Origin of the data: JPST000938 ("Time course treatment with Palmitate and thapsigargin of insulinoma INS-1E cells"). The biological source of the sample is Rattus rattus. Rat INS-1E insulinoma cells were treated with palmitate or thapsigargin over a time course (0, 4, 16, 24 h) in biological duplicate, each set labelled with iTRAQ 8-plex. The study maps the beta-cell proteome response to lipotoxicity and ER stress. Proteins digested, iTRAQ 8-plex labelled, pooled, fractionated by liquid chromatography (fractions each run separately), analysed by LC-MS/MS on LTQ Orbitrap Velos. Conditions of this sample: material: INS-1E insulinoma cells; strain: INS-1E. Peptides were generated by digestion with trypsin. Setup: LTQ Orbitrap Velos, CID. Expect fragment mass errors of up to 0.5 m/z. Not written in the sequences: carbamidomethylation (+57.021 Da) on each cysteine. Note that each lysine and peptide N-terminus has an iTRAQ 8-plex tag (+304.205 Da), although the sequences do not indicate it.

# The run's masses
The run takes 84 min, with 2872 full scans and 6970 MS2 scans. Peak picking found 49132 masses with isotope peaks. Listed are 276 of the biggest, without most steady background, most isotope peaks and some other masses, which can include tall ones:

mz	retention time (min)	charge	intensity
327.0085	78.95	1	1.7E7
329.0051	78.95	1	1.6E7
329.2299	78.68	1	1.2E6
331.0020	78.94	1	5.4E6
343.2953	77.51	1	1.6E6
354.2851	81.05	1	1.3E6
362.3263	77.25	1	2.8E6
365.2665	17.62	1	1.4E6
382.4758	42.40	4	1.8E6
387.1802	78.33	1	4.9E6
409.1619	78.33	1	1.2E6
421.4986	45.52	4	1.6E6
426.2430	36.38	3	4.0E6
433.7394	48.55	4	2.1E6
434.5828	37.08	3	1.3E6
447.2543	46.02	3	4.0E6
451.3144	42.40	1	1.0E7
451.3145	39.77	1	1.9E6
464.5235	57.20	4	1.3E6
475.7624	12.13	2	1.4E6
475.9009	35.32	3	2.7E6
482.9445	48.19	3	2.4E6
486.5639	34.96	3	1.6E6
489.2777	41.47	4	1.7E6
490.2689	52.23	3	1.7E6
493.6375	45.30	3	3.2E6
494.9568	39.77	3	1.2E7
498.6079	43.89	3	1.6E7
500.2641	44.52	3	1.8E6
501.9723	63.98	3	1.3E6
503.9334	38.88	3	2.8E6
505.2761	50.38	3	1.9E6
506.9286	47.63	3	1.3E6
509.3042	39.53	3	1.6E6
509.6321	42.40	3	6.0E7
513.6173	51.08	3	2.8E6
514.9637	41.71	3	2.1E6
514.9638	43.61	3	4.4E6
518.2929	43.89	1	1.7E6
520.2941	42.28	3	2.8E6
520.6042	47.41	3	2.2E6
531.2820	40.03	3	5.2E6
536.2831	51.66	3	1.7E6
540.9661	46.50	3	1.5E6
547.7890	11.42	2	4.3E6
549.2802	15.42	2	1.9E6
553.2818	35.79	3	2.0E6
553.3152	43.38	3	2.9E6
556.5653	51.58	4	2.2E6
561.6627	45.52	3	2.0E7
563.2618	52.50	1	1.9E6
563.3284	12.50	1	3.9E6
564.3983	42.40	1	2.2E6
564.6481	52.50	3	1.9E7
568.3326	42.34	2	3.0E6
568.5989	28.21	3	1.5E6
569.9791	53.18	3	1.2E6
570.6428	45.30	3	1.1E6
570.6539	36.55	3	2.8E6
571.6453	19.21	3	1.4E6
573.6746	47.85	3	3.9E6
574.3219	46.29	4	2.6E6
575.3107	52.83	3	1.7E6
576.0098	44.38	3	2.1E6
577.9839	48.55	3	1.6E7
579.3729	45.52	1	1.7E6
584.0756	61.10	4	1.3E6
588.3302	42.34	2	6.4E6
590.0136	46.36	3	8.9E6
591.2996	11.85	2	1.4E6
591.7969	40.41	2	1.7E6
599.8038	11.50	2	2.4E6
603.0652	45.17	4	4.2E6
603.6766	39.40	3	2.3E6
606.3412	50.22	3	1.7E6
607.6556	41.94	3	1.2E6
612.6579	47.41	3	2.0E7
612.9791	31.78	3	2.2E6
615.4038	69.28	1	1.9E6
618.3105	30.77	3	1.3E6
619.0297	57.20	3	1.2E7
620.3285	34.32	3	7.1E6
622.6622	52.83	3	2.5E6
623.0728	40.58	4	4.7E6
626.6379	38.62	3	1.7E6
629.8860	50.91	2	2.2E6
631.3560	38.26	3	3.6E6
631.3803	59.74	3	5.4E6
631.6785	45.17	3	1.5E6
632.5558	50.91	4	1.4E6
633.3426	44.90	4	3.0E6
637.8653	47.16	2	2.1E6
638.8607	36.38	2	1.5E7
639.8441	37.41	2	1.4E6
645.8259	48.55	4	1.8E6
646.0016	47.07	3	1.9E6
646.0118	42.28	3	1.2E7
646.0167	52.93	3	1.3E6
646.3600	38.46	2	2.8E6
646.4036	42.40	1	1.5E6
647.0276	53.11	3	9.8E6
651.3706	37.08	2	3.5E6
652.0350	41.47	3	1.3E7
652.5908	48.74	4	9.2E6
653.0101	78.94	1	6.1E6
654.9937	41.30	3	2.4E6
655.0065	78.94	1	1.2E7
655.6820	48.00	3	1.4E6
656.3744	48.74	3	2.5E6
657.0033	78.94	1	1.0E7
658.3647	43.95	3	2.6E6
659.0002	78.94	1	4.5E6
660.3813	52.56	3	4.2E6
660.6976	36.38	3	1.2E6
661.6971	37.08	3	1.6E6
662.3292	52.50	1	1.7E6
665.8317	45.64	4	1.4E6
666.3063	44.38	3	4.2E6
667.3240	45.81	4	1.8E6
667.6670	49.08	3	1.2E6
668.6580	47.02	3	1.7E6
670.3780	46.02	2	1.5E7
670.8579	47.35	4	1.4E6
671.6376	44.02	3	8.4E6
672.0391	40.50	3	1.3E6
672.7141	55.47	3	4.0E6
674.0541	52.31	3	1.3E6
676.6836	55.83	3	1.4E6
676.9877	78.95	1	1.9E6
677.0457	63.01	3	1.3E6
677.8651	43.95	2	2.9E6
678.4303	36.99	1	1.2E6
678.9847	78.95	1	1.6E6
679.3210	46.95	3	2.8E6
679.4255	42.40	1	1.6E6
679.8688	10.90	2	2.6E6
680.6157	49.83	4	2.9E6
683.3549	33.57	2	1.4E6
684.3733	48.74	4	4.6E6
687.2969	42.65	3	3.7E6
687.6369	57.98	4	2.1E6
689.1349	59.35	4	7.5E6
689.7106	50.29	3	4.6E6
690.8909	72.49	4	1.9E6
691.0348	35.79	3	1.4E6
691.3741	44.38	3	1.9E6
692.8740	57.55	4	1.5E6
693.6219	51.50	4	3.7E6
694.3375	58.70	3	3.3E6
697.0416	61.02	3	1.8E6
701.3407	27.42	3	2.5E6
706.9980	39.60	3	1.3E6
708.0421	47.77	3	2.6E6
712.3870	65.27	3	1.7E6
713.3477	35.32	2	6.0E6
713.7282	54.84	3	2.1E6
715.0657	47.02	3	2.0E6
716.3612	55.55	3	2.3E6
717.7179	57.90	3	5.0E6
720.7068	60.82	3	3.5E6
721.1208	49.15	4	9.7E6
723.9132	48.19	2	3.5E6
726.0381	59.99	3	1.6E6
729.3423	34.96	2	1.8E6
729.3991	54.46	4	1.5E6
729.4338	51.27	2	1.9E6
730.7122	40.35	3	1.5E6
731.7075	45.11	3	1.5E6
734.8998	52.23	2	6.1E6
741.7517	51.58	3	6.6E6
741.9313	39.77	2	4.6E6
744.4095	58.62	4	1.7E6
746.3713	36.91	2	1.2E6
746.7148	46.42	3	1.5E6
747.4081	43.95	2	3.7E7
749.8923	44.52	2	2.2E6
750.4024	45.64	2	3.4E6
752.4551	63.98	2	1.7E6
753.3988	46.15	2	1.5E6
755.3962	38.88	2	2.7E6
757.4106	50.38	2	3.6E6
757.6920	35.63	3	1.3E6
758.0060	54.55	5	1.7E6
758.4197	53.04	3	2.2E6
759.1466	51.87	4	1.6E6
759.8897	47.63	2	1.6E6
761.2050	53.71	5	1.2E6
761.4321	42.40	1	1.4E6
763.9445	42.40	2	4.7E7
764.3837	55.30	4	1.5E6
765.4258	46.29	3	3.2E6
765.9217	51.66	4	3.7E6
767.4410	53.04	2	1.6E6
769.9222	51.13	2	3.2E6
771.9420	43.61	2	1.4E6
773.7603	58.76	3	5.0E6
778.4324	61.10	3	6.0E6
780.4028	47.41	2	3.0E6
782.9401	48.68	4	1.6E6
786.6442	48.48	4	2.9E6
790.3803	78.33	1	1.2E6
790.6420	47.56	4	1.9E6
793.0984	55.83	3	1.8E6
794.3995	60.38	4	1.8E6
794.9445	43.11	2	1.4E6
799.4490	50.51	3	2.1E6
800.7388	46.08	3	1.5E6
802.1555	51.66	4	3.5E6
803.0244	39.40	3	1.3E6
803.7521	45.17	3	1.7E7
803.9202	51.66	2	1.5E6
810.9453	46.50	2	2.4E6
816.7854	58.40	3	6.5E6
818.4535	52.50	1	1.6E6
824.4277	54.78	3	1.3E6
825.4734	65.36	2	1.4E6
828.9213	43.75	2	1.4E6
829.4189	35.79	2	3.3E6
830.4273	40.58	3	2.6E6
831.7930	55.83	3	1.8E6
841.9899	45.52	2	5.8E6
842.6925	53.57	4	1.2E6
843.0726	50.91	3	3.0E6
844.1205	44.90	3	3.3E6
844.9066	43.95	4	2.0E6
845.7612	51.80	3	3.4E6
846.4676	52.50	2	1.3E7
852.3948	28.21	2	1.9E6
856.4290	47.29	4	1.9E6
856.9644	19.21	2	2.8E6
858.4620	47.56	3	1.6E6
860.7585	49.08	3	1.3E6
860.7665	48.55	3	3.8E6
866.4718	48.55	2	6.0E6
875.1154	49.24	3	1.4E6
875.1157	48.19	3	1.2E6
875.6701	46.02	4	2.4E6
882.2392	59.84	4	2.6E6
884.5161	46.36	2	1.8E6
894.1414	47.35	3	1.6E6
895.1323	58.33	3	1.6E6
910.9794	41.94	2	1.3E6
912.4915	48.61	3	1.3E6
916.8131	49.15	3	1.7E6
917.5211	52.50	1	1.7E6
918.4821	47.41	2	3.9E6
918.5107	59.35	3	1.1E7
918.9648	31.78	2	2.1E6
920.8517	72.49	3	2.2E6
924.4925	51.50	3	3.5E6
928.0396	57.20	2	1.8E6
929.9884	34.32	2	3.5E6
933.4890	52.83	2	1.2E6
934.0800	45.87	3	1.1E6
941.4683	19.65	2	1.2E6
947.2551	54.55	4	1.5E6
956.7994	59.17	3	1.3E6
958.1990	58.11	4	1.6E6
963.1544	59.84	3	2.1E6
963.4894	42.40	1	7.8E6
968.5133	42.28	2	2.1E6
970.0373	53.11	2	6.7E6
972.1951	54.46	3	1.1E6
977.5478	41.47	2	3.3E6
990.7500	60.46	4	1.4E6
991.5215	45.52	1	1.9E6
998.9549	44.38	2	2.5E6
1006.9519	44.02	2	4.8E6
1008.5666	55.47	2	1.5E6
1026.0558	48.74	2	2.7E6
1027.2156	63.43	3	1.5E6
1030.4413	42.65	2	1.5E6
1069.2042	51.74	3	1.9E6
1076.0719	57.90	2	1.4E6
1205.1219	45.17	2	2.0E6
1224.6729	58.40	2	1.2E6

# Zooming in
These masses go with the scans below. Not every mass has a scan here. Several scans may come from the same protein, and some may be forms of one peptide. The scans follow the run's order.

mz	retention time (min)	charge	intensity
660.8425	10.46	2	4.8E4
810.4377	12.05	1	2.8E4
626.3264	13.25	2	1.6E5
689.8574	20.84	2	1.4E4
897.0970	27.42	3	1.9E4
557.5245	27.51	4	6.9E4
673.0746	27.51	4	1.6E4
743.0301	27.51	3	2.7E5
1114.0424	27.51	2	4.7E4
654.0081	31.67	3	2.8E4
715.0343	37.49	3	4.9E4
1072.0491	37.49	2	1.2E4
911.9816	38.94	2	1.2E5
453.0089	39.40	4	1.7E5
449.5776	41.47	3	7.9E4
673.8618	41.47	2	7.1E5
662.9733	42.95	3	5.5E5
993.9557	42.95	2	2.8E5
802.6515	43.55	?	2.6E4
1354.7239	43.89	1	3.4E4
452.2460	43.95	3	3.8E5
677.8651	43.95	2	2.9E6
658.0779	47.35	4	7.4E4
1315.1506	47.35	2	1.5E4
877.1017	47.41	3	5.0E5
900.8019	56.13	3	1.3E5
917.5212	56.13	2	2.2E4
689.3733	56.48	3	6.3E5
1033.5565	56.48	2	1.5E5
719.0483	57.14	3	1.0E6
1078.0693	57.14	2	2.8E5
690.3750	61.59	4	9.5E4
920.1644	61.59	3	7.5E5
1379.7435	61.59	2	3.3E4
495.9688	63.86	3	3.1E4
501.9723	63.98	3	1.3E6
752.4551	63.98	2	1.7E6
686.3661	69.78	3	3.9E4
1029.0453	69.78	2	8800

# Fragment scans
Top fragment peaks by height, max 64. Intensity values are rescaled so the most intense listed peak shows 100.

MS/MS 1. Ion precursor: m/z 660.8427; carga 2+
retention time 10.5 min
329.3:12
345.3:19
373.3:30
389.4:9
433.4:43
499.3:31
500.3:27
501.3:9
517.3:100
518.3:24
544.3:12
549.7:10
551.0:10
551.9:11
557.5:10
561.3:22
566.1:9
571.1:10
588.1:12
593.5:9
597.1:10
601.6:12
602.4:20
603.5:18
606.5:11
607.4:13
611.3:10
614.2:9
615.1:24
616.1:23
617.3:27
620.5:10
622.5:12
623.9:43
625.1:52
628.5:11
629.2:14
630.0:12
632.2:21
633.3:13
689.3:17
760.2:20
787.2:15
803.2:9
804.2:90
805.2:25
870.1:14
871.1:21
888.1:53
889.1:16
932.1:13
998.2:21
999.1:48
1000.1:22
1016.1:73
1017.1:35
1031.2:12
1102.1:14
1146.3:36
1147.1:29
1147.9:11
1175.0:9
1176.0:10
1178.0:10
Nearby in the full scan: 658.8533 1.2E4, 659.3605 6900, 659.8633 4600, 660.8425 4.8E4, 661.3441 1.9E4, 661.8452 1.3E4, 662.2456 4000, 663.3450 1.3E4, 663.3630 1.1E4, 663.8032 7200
Ions assigned:
433.4 b1
517.3 y4
518.3 y4 13C
544.3 b2-NH3
561.3 b2
614.2 y5-H2O
615.1 y5-NH3
632.2 y5
689.3 b3
760.2 y6
787.2 b4-NH3
804.2 b4
805.2 b4 13C
888.1 y7
889.1 y7 13C
932.1 b5
1146.3 b7
Putative peptide: QQQDQVDR
Match confidence: 99%

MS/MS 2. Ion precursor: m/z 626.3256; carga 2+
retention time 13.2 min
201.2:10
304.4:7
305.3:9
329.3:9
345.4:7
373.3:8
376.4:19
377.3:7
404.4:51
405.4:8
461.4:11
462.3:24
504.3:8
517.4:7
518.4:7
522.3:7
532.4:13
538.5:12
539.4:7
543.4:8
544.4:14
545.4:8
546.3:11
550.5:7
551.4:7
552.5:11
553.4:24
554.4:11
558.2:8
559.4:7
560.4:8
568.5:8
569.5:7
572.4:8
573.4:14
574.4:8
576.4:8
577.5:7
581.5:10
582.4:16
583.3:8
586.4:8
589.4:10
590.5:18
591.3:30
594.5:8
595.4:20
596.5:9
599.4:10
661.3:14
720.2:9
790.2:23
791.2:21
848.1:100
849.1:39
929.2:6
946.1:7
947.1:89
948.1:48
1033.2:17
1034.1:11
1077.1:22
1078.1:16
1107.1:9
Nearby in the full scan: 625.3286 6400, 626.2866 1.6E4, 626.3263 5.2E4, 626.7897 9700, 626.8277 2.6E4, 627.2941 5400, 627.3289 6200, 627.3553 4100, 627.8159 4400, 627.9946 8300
Ions assigned:
376.4 a1
404.4 b1
405.4 b1 13C
461.4 b2
462.3 y4
504.3 a3
532.4 b3
591.3 y5
661.3 b4
720.2 y6
790.2 b5
848.1 y8
849.1 y8 13C
Putative peptide: VGAEETADR
Match confidence: 99%

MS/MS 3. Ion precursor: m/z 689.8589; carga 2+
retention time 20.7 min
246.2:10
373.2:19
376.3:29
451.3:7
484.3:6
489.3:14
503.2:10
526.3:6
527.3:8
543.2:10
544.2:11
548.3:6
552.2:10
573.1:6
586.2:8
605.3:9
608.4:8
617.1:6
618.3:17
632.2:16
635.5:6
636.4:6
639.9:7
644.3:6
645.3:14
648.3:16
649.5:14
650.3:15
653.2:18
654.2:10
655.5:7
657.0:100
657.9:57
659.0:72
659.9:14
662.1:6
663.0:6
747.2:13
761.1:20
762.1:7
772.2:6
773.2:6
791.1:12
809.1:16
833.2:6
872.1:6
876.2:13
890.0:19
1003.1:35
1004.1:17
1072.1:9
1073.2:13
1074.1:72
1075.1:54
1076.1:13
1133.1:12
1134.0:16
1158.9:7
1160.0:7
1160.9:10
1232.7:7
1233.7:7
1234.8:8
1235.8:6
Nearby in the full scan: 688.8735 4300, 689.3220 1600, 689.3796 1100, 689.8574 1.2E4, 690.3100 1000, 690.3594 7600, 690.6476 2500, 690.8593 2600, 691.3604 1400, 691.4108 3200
Ions assigned:
246.2 y2
376.3 b1
489.3 b2
503.2 y4
618.3 b3
632.2 y5
747.2 b4
761.1 y6
762.1 y6 13C
872.1 y7-H2O
876.2 b5
890.0 y7
1003.1 y8
1004.1 y8 13C
Putative peptide: ALEEEQEAR
Match confidence: 99%

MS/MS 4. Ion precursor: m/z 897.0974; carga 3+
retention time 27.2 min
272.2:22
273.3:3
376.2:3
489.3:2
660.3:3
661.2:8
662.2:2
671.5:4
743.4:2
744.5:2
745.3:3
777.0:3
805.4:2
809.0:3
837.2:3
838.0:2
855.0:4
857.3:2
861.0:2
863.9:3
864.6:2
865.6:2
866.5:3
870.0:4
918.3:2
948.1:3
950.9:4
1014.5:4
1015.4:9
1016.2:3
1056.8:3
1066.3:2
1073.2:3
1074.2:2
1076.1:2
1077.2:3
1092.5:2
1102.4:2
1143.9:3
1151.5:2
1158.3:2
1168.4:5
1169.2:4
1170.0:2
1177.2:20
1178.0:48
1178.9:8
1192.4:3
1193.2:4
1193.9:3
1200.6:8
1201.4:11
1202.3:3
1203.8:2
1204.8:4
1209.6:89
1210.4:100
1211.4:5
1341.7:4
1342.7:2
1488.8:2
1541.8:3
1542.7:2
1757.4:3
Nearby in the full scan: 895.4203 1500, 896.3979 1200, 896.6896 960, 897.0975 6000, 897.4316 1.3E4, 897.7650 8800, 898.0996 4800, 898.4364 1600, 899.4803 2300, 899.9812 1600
Ions assigned:
272.2 y2
376.2 b1
489.3 b2
660.3 y6
661.2 b4
662.2 b4 13C
809.0 b12++
950.9 b15++
1015.4 b16++ or y18++
1200.6 b20-H2O++
1201.4 y11
1202.3 y11 13C
1204.8 b9
1209.6 b20++
1341.7 b10
1342.7 b10 13C
1488.8 b11
Putative peptide: ALGDTDAQQHM[Oxidation]QGVQETATDPR
Match confidence: 99%

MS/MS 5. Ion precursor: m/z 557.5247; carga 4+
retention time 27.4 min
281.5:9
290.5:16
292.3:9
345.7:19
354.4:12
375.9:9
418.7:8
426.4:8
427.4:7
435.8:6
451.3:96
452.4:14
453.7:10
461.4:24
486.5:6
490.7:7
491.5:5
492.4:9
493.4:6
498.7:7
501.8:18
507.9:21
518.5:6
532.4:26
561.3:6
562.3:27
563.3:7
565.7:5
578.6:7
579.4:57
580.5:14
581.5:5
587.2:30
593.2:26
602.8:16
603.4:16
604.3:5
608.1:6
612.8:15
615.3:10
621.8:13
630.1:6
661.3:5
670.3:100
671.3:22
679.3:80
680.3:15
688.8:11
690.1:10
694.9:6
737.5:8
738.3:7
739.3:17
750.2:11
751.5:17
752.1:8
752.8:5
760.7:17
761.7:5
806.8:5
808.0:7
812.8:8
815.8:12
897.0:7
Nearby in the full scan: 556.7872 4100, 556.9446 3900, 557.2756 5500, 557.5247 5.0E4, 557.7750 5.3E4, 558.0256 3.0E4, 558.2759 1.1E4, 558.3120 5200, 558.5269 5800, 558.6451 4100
Ions assigned:
354.4 y3++
435.8 y4++
451.3 y1
452.4 y1 13C
461.4 b2
532.4 b3
561.3 y2-H2O
562.3 y2-NH3
563.3 y2-NH3 13C
579.4 y2
580.5 y2 13C
603.4 b4
604.3 b4 13C
612.8 b9-H2O++
615.3 y7++
621.8 b9++
670.3 b10-H2O++
679.3 b10++
688.8 y8++
739.3 y9++
812.8 y10++
Putative peptide: GVAAM[Oxidation]TM[Oxidation]DEDYQQK
Match confidence: 99%

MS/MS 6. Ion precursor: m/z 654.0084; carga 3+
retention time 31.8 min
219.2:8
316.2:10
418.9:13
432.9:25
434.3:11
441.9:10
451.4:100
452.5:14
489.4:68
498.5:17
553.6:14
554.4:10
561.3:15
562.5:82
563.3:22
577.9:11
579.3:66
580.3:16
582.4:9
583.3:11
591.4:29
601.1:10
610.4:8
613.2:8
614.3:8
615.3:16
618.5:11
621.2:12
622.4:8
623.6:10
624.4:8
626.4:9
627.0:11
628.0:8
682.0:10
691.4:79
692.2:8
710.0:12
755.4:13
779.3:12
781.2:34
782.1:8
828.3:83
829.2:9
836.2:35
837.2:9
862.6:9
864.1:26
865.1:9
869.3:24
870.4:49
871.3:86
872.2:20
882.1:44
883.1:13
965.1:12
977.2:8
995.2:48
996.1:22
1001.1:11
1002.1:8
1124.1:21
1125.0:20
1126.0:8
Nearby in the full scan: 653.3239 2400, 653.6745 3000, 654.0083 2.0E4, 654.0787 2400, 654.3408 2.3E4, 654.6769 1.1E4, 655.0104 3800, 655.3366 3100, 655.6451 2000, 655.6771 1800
Ions assigned:
451.4 y1
452.5 y1 13C
489.4 b6-H2O++
553.6 b7-H2O++
562.5 b7++
579.3 y2
580.3 y2 13C
591.4 b8++
691.4 b10++
710.0 b3
755.4 b11++ or y11-NH3++
779.3 y4
781.2 b4
782.1 b4 13C
836.2 y5
837.2 y5 13C
882.1 b5
883.1 b5 13C
965.1 y6
977.2 b6-H2O
995.2 b6
996.1 b6 13C
Putative peptide: EM[Oxidation]EATIEGEAQK
Match confidence: 99%

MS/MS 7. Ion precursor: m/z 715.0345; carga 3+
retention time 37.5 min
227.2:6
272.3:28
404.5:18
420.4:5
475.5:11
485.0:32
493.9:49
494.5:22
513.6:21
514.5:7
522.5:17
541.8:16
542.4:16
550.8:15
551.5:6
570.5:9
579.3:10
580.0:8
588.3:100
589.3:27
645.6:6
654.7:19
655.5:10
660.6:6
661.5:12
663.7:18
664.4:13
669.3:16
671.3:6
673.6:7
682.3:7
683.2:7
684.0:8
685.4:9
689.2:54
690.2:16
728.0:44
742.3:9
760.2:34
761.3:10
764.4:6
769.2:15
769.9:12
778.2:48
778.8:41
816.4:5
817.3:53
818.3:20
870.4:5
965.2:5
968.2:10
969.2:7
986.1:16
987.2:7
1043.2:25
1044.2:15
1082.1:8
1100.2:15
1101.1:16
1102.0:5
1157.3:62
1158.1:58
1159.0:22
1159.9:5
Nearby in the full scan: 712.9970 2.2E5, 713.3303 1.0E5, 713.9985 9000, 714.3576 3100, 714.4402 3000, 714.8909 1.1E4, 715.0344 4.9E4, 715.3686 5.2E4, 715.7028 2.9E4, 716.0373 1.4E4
Ions assigned:
493.9 y10++
522.5 y11++ or b7++
550.8 y12++
579.3 b9++
588.3 y6 or b3
654.7 y14-H2O++
663.7 y14++
671.3 y7-H2O
683.2 b11-H2O++
685.4 b4-H2O
689.2 y7
690.2 y7 13C
728.0 b12++
742.3 y8-H2O
760.2 y8
761.3 y8 13C
769.2 b13-H2O++ or y16-H2O++
778.2 y16++ or b13++
817.3 b5
818.3 b5 13C
1043.2 y11 or b7
1157.3 b9
Putative peptide: VALDNPEGGPEATPSAGTR
Match confidence: 99%

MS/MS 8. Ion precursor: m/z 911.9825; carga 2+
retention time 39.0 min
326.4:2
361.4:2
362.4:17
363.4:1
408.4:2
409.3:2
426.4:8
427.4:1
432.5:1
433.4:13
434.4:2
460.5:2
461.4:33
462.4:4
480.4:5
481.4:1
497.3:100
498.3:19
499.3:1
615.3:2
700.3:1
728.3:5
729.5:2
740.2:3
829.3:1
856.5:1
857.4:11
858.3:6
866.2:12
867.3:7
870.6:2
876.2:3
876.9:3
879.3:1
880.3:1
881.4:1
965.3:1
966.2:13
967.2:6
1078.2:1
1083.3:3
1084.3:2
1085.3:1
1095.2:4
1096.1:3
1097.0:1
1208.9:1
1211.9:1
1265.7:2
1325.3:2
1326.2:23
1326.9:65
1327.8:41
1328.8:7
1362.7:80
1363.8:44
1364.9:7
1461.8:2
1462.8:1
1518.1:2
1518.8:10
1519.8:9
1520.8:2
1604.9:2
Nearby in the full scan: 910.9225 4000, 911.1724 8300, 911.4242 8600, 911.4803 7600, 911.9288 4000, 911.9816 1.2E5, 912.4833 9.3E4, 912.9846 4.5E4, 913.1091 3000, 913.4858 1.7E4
Ions assigned:
362.4 b1
363.4 b1 13C
426.4 y8-H2O++
433.4 a2
461.4 b2
462.4 b2 13C
480.4 y5-NH3
481.4 y5-NH3 13C
497.3 y5
498.3 y5 13C
728.3 b5
729.5 b5 13C
740.2 y7
857.4 b6
858.3 b6 13C
966.2 y9
967.2 y9 13C
1095.2 y10
1326.9 b10
1327.8 b10 13C
1362.7 y13
1363.8 y13 13C
Putative peptide: GVPGIEPEQDPGPRA
Match confidence: 99%

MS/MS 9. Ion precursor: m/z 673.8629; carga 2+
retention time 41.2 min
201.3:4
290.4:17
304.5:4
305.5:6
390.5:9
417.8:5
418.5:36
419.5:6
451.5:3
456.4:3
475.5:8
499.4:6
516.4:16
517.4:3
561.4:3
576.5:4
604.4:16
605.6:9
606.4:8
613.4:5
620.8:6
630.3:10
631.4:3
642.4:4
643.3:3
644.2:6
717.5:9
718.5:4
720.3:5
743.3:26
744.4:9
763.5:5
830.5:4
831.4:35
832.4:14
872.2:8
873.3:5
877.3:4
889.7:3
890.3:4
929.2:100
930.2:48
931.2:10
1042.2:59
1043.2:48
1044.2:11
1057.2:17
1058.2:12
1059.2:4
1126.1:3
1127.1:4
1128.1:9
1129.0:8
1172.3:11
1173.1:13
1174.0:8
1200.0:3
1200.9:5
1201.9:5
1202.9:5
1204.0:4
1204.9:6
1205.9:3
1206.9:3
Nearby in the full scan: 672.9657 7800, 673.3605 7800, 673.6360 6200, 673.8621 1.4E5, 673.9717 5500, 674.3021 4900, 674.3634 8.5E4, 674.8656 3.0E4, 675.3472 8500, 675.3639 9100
Ions assigned:
290.4 y2
390.5 a1
418.5 b1
419.5 b1 13C
475.5 b2
499.4 y4-NH3
516.4 y4
517.4 y4 13C
576.5 a3
604.4 b3
613.4 y5-NH3
630.3 y5
631.4 y5 13C
717.5 b4
718.5 b4 13C
743.3 y6
744.4 y6 13C
831.4 b5
832.4 b5 13C
872.2 y7
873.3 y7 13C
929.2 y8
930.2 y8 13C
Putative peptide: IGELNPEDR
Match confidence: 99%

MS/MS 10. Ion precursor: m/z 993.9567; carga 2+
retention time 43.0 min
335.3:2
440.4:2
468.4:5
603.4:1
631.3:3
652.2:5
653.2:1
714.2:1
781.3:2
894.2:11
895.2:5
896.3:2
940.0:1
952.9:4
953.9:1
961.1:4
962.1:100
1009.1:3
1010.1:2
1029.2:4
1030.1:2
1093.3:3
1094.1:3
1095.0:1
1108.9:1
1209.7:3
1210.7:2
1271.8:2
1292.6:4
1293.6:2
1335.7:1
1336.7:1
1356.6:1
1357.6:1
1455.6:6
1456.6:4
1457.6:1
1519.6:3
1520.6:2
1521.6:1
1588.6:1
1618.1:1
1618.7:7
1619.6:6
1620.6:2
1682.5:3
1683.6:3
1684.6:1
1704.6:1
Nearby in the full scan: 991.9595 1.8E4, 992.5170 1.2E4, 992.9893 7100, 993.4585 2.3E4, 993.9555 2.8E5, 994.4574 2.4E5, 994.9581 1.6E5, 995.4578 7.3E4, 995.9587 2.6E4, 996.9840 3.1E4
Ions assigned:
468.4 b1
631.3 b2
652.2 y5
653.2 y5 13C
894.2 y7
895.2 y7 13C
1093.3 b6
1209.7 y10
1210.7 y10 13C
1519.6 y12
1520.6 y12 13C
Putative peptide: YYM[Oxidation]TVDIESTECR
Match confidence: 99%

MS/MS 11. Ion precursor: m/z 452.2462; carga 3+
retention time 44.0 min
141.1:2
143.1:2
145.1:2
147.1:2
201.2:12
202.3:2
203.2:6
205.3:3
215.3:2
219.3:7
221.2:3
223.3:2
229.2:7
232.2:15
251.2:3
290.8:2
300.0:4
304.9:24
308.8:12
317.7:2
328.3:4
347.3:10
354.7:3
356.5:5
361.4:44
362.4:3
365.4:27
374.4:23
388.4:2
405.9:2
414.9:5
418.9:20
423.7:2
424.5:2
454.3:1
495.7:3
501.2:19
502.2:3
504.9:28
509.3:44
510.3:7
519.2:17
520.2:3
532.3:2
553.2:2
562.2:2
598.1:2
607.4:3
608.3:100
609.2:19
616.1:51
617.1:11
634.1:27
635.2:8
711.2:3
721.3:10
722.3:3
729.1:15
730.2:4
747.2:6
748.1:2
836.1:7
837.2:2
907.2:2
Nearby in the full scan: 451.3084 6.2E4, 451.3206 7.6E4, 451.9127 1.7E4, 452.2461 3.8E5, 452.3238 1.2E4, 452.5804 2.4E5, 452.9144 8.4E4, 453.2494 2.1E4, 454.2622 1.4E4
Ions assigned:
232.2 y2
304.9 b3++
308.8 y6-H2O++
317.7 y6++
347.3 y3
361.4 b4++
365.4 y7-H2O++
374.4 y7++
418.9 b5++
423.7 y8++
501.2 y5-H2O
504.9 b7++
509.3 b2
510.3 b2 13C
519.2 y5
520.2 y5 13C
608.3 b3
609.2 b3 13C
634.1 y6
635.2 y6 13C
721.3 b4
722.3 b4 13C
747.2 y7
748.1 y7 13C
Putative peptide: GFVLDATDGR
Match confidence: 99%

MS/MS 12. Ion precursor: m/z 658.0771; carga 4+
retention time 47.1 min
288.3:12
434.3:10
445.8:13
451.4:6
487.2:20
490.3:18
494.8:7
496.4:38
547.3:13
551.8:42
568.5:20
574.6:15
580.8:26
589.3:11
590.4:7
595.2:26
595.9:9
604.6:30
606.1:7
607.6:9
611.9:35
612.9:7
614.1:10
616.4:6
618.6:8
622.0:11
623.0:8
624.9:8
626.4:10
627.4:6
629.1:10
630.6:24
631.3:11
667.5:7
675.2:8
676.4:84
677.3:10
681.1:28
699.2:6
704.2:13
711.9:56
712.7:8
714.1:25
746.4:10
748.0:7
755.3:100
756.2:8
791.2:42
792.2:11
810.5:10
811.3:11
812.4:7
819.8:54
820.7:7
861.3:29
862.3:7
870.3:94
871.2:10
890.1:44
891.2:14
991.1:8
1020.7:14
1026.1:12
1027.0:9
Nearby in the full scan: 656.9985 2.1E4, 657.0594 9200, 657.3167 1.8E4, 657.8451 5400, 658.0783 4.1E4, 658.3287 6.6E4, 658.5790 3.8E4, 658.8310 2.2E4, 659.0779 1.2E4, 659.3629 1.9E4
Ions assigned:
288.3 y2
434.3 b1
451.4 y11+++
490.3 y4
494.8 y8++
496.4 b6++
547.3 b2
580.8 y15+++
589.3 y5
611.9 y10++
676.4 b3 or y11++
704.2 b10++
711.9 y12++
748.0 b11++
755.3 y13++
791.2 b4
792.2 b4 13C
819.8 y14++
870.3 y15++
1020.7 b15++
Putative peptide: ELEDVTESAESM[Oxidation]NREVTTLR
Match confidence: 99%

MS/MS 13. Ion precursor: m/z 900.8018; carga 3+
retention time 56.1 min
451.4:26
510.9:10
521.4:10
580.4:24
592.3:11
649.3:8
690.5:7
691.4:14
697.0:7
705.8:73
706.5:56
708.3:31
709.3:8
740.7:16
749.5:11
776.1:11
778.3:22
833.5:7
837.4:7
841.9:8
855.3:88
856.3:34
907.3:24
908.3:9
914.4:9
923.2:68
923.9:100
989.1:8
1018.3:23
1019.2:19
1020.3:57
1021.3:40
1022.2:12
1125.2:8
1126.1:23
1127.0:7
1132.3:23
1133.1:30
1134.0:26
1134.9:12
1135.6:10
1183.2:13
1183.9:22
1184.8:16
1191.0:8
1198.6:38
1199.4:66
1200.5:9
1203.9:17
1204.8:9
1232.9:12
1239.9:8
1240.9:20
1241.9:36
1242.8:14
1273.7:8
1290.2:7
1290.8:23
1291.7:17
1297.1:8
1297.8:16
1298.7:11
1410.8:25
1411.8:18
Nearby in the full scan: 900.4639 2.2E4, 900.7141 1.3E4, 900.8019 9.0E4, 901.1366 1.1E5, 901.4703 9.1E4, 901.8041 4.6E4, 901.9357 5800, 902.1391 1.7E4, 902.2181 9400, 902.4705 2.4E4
Ions assigned:
451.4 y1
580.4 y2
649.3 b9++
690.5 y3-H2O
697.0 b10-H2O++
705.8 b10++
708.3 y3
709.3 y3 13C
749.5 b11++
776.1 b12-H2O++
778.3 b5
837.4 y4-H2O
841.9 b13++
855.3 y4
856.3 y4 13C
907.3 b6
908.3 b6 13C
914.4 b14-H2O++
923.9 b14++
1018.3 y5
1019.2 y5 13C
1020.3 b7
1021.3 b7 13C
1132.3 y6
1273.7 y8-NH3
1290.8 y8
1291.7 y8 13C
1410.8 b10
1411.8 b10 13C
Putative peptide: TDGTVEIYNLSANYFQEK
Match confidence: 99%

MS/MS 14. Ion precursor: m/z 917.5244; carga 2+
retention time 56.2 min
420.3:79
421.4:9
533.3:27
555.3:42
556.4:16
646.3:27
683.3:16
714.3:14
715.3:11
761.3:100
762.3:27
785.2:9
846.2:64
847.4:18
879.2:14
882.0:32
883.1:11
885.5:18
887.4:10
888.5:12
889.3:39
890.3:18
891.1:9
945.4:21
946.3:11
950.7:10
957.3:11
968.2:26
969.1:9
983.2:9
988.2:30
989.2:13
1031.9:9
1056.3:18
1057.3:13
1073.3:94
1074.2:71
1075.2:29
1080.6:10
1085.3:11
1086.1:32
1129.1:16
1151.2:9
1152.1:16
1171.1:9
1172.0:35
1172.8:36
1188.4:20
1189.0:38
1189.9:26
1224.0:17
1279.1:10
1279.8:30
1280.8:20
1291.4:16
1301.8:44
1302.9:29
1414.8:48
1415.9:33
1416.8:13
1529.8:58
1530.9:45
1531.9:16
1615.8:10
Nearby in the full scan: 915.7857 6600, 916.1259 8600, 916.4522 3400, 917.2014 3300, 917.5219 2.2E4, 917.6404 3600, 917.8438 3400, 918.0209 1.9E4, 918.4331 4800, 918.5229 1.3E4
Ions assigned:
420.3 b1
421.4 b1 13C
533.3 b2
555.3 y5
556.4 y5 13C
646.3 b3
683.3 y6
761.3 b4
762.3 b4 13C
846.2 y7
847.4 y7 13C
889.3 b5
890.3 b5 13C
945.4 y8
946.3 y8 13C
1073.3 y9
1074.2 y9 13C
1279.8 b8
1280.8 b8 13C
1301.8 y11
1302.9 y11 13C
1414.8 y12
1415.9 y12 13C
Putative peptide: DILDQVYQPLAVR
Match confidence: 99%

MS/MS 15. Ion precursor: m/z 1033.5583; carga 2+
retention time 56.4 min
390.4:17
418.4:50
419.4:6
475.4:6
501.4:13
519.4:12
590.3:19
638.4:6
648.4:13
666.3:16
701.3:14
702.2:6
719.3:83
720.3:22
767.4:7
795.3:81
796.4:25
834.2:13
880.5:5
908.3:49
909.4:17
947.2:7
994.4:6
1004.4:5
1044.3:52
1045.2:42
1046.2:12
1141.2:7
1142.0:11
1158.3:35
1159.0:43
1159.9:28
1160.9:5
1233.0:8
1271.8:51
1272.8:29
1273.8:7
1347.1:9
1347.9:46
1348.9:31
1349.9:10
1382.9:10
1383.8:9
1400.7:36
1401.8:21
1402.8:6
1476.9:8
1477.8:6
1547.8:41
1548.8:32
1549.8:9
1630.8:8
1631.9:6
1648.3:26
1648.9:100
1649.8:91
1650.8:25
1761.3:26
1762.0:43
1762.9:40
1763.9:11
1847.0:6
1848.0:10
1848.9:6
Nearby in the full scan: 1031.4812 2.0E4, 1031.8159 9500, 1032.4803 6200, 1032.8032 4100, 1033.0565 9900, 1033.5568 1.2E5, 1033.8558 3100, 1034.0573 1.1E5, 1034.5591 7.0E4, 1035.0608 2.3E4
Ions assigned:
390.4 a1 or y3
418.4 b1
419.4 b1 13C
501.4 b2-H2O
519.4 b2
590.3 y5
638.4 a3
648.4 b3-H2O
666.3 b3
701.3 y12++ or y6-H2O
719.3 y6
720.3 y6 13C
767.4 a4
795.3 b4
796.4 b4 13C
834.2 y7
880.5 a5
908.3 b5
909.4 b5 13C
1004.4 b6-H2O
1044.3 y9
1045.2 y9 13C
1158.3 y10
1271.8 y11
1272.8 y11 13C
1347.9 b9
1348.9 b9 13C
1400.7 y12
1401.8 y12 13C
1476.9 b10
1477.8 b10 13C
1547.8 y13
1548.8 y13 13C
1630.8 y14-H2O
1648.9 y14
1649.8 y14 13C
Putative peptide: ITFEINPLDETVSQR
Match confidence: 99%

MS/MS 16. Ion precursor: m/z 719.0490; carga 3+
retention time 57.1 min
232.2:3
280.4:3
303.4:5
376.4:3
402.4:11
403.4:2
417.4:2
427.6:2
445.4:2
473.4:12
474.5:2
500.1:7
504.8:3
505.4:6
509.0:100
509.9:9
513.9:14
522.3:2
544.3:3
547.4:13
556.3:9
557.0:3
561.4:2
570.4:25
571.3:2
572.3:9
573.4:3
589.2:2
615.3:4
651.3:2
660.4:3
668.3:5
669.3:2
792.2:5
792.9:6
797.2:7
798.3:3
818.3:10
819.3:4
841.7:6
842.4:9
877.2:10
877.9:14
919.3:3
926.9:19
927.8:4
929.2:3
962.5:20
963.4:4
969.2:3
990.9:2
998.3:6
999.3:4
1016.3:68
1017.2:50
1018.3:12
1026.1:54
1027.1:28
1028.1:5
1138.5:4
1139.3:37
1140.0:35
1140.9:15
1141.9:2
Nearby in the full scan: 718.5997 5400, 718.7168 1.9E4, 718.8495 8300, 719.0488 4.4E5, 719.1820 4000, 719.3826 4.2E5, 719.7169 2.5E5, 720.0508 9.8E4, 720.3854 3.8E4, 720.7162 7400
Ions assigned:
473.4 y5
474.5 y5 13C
509.0 y10++
513.9 b7++
556.3 y11-H2O++
570.4 b8++
572.3 y6
573.4 y6 13C
660.4 b10-H2O++
668.3 b3
669.3 b3 13C
797.2 b4
798.3 b4 13C
818.3 y8
819.3 y8 13C
842.4 b13++
877.9 b14++
919.3 y9
926.9 b15++
962.5 b16++
969.2 b6
1016.3 y10
1017.2 y10 13C
1026.1 b7
1027.1 b7 13C
1139.3 b8
Putative peptide: AEYEGDGIPTVFVAVAGR
Match confidence: 99%

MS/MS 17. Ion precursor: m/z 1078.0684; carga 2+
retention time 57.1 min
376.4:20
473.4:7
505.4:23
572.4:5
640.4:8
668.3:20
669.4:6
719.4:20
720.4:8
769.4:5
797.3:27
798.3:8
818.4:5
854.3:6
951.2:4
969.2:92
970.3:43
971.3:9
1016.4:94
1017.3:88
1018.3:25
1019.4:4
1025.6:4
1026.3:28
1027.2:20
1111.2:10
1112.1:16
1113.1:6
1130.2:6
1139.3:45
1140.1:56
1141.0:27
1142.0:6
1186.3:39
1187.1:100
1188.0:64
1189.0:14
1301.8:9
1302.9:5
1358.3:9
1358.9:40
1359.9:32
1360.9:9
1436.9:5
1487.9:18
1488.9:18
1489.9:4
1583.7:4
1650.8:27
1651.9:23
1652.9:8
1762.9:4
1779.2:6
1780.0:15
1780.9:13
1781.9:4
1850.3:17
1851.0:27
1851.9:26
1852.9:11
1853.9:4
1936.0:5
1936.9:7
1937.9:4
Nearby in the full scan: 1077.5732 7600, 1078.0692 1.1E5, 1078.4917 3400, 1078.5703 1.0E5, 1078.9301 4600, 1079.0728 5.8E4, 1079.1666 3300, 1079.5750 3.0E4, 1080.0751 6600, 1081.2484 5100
Same neutral mass as scan 16, at another charge and at about the same time. Recurring here: that scan's b4, b6, b7, b8, y5, y6, y8 and y10.
Ions assigned:
376.4 b1
473.4 y5
505.4 b2
572.4 y6
640.4 a3
668.3 b3
669.4 b3 13C
719.4 y7
720.4 y7 13C
769.4 a4
797.3 b4
798.3 b4 13C
818.4 y8
854.3 b5
951.2 b6-H2O
969.2 b6
970.3 b6 13C
1016.4 y10
1026.3 b7
1027.2 b7 13C
1139.3 b8
1186.3 y12
1301.8 y13
1302.9 y13 13C
1358.9 y14
1359.9 y14 13C
1436.9 b11
1487.9 y15
1488.9 y15 13C
1583.7 b12
1650.8 y16
1651.9 y16 13C
1762.9 y17-NH3
1780.0 y17
1780.9 y17 13C
Putative peptide: AEYEGDGIPTVFVAVAGR
Match confidence: 99%

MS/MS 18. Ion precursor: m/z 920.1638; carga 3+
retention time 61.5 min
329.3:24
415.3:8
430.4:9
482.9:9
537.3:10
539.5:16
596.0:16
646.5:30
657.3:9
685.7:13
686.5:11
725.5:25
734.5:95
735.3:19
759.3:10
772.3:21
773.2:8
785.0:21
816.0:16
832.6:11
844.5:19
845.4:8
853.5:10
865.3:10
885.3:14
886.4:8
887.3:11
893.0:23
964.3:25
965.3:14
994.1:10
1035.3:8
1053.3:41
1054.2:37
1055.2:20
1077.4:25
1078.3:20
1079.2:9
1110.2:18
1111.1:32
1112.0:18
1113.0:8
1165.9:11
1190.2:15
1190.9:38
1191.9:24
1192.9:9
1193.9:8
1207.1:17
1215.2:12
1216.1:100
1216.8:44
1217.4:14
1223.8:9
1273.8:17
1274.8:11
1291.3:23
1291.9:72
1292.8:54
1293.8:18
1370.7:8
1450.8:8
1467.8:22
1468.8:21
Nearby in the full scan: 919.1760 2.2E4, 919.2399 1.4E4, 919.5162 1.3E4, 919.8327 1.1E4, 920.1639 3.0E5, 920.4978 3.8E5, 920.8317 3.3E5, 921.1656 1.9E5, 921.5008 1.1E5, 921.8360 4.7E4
Ions assigned:
329.3 y6++ or y3
646.5 b9++
657.3 y6
685.7 y13++
734.5 y14++
759.3 b11-H2O++
772.3 y7
773.2 y7 13C
785.0 y15++
816.0 b12-H2O++
844.5 b13-H2O++
853.5 b13++
865.3 b5
885.3 y8
886.4 y8 13C
893.0 b14-H2O++
964.3 b6
965.3 b6 13C
994.1 b16++
1053.3 y10
1077.4 b7
1078.3 b7 13C
1216.1 b20++
1370.7 b10-H2O or y13
1450.8 y14-NH3
1467.8 y14
1468.8 y14 13C
Putative peptide: AM[Oxidation]NLDVLLTPM[Oxidation]LGPALDLNTPGR
Match confidence: 99%

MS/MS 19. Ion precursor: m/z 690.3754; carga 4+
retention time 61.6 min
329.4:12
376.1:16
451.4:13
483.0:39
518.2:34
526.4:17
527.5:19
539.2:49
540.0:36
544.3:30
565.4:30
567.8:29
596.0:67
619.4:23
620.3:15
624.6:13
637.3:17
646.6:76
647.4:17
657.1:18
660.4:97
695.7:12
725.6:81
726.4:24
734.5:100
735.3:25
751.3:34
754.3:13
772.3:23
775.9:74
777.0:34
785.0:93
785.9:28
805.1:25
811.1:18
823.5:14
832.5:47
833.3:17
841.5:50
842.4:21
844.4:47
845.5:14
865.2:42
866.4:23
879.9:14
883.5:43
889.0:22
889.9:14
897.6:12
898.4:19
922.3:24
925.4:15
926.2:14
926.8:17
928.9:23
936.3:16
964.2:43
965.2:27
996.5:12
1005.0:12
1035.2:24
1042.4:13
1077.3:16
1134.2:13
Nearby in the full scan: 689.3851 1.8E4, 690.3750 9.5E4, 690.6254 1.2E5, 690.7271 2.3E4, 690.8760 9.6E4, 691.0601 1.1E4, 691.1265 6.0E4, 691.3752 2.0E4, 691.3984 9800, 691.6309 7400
The same neutral mass as scan 18, at another charge and at about the same time. Shared peaks include that scan's b5, b6, b7, y6, y7, y14++ and y15++.
Ions assigned:
376.1 b1
544.3 y5
637.3 b3
657.1 y6
734.5 y14++
754.3 y7-H2O
772.3 y7
785.0 y15++
841.5 y16++
844.4 b13-H2O++
865.2 b5
866.4 b5 13C
898.4 y17++
964.2 b6
965.2 b6 13C
1005.0 y19++
1042.4 b17-H2O++
1077.3 b7
Putative peptide: AM[Oxidation]NLDVLLTPM[Oxidation]LGPALDLNTPGR
Match confidence: 98%

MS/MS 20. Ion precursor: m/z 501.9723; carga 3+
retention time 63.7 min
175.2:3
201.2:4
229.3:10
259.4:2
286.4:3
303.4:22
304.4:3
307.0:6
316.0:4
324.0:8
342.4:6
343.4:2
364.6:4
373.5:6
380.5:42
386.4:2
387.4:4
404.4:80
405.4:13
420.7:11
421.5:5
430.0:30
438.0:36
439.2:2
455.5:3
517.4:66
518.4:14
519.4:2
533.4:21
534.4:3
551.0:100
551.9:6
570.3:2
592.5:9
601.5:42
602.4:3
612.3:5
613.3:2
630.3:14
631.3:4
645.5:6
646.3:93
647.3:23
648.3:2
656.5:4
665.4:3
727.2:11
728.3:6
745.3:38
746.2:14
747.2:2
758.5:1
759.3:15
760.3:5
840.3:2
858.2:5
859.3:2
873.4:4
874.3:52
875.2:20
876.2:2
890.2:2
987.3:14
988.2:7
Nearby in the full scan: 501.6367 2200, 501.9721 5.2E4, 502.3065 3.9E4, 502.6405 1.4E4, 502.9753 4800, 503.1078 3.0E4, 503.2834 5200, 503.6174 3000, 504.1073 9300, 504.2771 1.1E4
Ions assigned:
175.2 y1
303.4 y2
404.4 y3
405.4 y3 13C
420.7 y7-H2O++
430.0 y7++
438.0 b5++
517.4 y4
518.4 y4 13C
533.4 b2
534.4 b2 13C
551.0 b7++
592.5 b8-H2O++
601.5 b8++
612.3 y5-H2O
630.3 y5
631.3 y5 13C
646.3 b3
647.3 b3 13C
665.4 b9++
727.2 y6-H2O
728.3 y6-H2O 13C
745.3 y6
746.2 y6 13C
759.3 b4
760.3 b4 13C
874.3 b5
875.2 b5 13C
Putative peptide: DLLIDILTQR
Match confidence: 99%

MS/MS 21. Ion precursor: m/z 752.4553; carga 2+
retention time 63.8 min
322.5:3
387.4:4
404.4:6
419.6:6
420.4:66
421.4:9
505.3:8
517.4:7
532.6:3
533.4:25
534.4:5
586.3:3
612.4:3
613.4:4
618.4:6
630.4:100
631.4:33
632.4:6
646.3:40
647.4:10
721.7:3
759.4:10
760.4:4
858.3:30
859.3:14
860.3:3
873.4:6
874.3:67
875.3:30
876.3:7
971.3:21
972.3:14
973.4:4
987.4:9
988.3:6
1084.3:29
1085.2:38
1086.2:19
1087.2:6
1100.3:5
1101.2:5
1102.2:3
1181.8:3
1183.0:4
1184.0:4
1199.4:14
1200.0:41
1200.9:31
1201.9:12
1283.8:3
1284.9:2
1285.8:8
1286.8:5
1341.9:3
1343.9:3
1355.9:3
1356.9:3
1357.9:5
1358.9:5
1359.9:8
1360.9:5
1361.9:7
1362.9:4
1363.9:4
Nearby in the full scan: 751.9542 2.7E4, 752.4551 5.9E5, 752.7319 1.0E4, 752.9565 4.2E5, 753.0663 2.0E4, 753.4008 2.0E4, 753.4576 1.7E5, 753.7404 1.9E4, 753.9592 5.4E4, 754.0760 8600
The same neutral mass as scan 20, at another charge and at about the same time. Shared peaks include that scan's b2, b3, b4, b5, y4 and y5.
Ions assigned:
420.4 b1
421.4 b1 13C
505.3 a2
517.4 y4
533.4 b2
534.4 b2 13C
612.4 y5-H2O
613.4 y5-NH3
618.4 a3
630.4 y5
631.4 y5 13C
646.3 b3
647.4 b3 13C
759.4 b4
760.4 b4 13C
858.3 y7
859.3 y7 13C
874.3 b5
875.3 b5 13C
971.3 y8
972.3 y8 13C
987.4 b6
988.3 b6 13C
1084.3 y9
Putative peptide: DLLIDILTQR
Match confidence: 99%

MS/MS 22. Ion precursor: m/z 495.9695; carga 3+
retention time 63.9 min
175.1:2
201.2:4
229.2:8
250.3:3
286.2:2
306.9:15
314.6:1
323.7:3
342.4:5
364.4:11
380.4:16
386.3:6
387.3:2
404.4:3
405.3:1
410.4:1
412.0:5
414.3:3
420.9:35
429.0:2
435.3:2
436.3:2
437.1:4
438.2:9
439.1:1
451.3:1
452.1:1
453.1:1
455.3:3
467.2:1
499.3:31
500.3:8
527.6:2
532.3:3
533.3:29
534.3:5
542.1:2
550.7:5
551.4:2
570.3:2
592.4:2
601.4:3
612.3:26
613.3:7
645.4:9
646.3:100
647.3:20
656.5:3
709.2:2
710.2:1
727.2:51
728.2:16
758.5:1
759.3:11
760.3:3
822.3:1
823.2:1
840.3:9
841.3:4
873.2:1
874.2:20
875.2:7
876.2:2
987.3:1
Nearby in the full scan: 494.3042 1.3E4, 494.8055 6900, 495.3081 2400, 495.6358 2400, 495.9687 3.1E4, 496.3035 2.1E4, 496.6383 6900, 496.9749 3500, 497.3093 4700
Compared with scan 20, the neutral mass is about 18.01 Da lighter. The peaks in common include that scan's b2, b3, b4, b5, b5++ and b7++. Shifted by that mass, divided by the ion's charge: that scan's b8++ to 592.4, b9++ to 656.5, y3 to 386.3, y4 to 499.3, y5 to 612.3.
Ions assigned:
250.3 y4++
306.9 y5++
364.4 y6++
380.4 b4++
386.3 y3
420.9 y7++
438.2 b5++
499.3 y4
500.3 y4 13C
533.3 b2
534.3 b2 13C
550.7 b7++
592.4 b8++
612.3 y5
613.3 y5 13C
646.3 b3
647.3 b3 13C
656.5 b9++
727.2 y6
728.2 y6 13C
759.3 b4
760.3 b4 13C
840.3 y7
841.3 y7 13C
874.2 b5
875.2 b5 13C
Putative peptide: DLLIDILT[Dehydrated]QR
Match confidence: 85%
Could also be: another sequence or form [15%]

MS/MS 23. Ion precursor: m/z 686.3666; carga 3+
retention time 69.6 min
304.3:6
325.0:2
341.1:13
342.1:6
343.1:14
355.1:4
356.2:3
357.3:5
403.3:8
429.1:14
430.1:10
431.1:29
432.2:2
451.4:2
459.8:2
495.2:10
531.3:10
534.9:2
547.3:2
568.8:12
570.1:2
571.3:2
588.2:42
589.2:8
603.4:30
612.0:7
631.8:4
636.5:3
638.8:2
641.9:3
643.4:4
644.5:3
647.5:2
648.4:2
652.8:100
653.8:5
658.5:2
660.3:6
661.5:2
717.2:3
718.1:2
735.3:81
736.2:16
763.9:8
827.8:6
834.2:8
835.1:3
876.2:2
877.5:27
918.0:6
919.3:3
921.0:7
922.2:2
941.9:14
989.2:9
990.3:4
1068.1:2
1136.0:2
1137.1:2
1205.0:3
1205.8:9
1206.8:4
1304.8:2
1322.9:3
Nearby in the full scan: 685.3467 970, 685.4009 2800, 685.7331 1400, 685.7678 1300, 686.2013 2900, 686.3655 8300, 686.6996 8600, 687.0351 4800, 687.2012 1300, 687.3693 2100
Ions assigned:
403.3 y3
495.2 b6++
531.3 y4
547.3 b2
568.8 b7++
588.2 y5
589.2 y5 13C
603.4 b8-H2O++
652.8 b9-H2O++
660.3 b3
661.5 b3 13C
717.2 y6-H2O
735.3 y6
736.2 y6 13C
763.9 b11++
834.2 y7
835.1 y7 13C
877.5 b13++
941.9 b14++
989.2 b6
990.3 b6 13C
Putative peptide: ELLEEAFSVFGQVER
Match confidence: 99%

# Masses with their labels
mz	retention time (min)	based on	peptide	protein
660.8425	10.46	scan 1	QQQDQVDR	Nono
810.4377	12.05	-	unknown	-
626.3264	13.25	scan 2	VGAEETADR	Rnf213
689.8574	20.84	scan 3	ALEEEQEAR	Myh14
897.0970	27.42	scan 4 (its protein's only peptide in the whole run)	ALGDTDAQQHM[Oxidation]QGVQETATDPR	Hycc1 (rests on one peptide)
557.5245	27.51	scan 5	GVAAM[Oxidation]TM[Oxidation]DEDYQQK	Vps13a
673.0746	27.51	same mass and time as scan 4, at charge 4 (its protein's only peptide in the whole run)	ALGDTDAQQHM[Oxidation]QGVQETATDPR	Hycc1 (rests on one peptide)
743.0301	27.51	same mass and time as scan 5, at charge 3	GVAAM[Oxidation]TM[Oxidation]DEDYQQK	Vps13a
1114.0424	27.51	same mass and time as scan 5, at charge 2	GVAAM[Oxidation]TM[Oxidation]DEDYQQK	Vps13a
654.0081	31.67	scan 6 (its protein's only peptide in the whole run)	EM[Oxidation]EATIEGEAQK	Cobll1 (rests on one peptide)
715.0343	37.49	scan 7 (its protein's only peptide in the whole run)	VALDNPEGGPEATPSAGTR	R3hdm4 (rests on one peptide)
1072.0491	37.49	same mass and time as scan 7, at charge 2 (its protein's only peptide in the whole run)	VALDNPEGGPEATPSAGTR	R3hdm4 (rests on one peptide)
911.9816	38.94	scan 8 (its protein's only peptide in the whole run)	GVPGIEPEQDPGPRA	Bloc1s3 (rests on one peptide)
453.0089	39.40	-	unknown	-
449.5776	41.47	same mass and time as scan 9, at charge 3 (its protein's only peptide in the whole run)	IGELNPEDR	Suox (rests on one peptide)
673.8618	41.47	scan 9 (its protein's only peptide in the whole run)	IGELNPEDR	Suox (rests on one peptide)
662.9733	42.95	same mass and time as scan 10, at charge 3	YYM[Oxidation]TVDIESTECR	Cst6
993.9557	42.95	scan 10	YYM[Oxidation]TVDIESTECR	Cst6
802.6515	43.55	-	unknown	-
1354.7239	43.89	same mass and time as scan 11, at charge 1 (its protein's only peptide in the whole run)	GFVLDATDGR	Cpd (rests on one peptide)
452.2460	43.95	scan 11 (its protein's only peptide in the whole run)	GFVLDATDGR	Cpd (rests on one peptide)
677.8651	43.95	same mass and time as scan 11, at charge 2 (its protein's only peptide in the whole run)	GFVLDATDGR	Cpd (rests on one peptide)
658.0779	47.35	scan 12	ELEDVTESAESM[Oxidation]NREVTTLR	Myh14
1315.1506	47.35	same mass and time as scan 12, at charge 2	ELEDVTESAESM[Oxidation]NREVTTLR	Myh14
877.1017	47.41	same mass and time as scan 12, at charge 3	ELEDVTESAESM[Oxidation]NREVTTLR	Myh14
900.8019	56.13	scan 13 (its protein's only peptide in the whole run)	TDGTVEIYNLSANYFQEK	Utp4 (rests on one peptide)
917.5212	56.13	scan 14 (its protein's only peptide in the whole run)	DILDQVYQPLAVR	Has3 (rests on one peptide)
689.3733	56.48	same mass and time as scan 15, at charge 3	ITFEINPLDETVSQR	Vps13a
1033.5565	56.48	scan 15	ITFEINPLDETVSQR	Vps13a
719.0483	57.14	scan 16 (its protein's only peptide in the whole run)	AEYEGDGIPTVFVAVAGR	Paics (rests on one peptide)
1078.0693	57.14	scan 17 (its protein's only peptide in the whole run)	AEYEGDGIPTVFVAVAGR	Paics (rests on one peptide)
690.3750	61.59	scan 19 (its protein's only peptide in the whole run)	AM[Oxidation]NLDVLLTPM[Oxidation]LGPALDLNTPGR	Faah (rests on one peptide)
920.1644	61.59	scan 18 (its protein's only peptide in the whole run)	AM[Oxidation]NLDVLLTPM[Oxidation]LGPALDLNTPGR	Faah (rests on one peptide)
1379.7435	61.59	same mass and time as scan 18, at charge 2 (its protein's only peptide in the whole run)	AM[Oxidation]NLDVLLTPM[Oxidation]LGPALDLNTPGR	Faah (rests on one peptide)
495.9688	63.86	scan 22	DLLIDILT[Dehydrated]QR	Anxa10
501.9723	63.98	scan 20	DLLIDILTQR	Anxa10
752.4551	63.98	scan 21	DLLIDILTQR	Anxa10
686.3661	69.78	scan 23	ELLEEAFSVFGQVER	Nono
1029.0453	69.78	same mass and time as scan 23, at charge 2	ELLEEAFSVFGQVER	Nono

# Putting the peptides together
- Scans 1 and 23: 2 peptides of Non-POU domain-containing octamer-binding protein (Nono, Q5FVM4, Rattus norvegicus). These scans cover residues 167-181 and 285-292 of its 476 residues.
- Scans 3 and 12: 2 peptides of Myosin heavy chain 14 (Myh14, A0A8I6A9A3, Rattus norvegicus). These scans cover residues 1553-1561 and 1968-1987 of its 2041 residues.
- Scans 5 and 15: 2 peptides of Vacuolar protein sorting 13 homolog A (Vps13a, A0A8I5ZVN0, Rattus norvegicus). These scans cover residues 565-579 and 3270-3283 of its 3456 residues.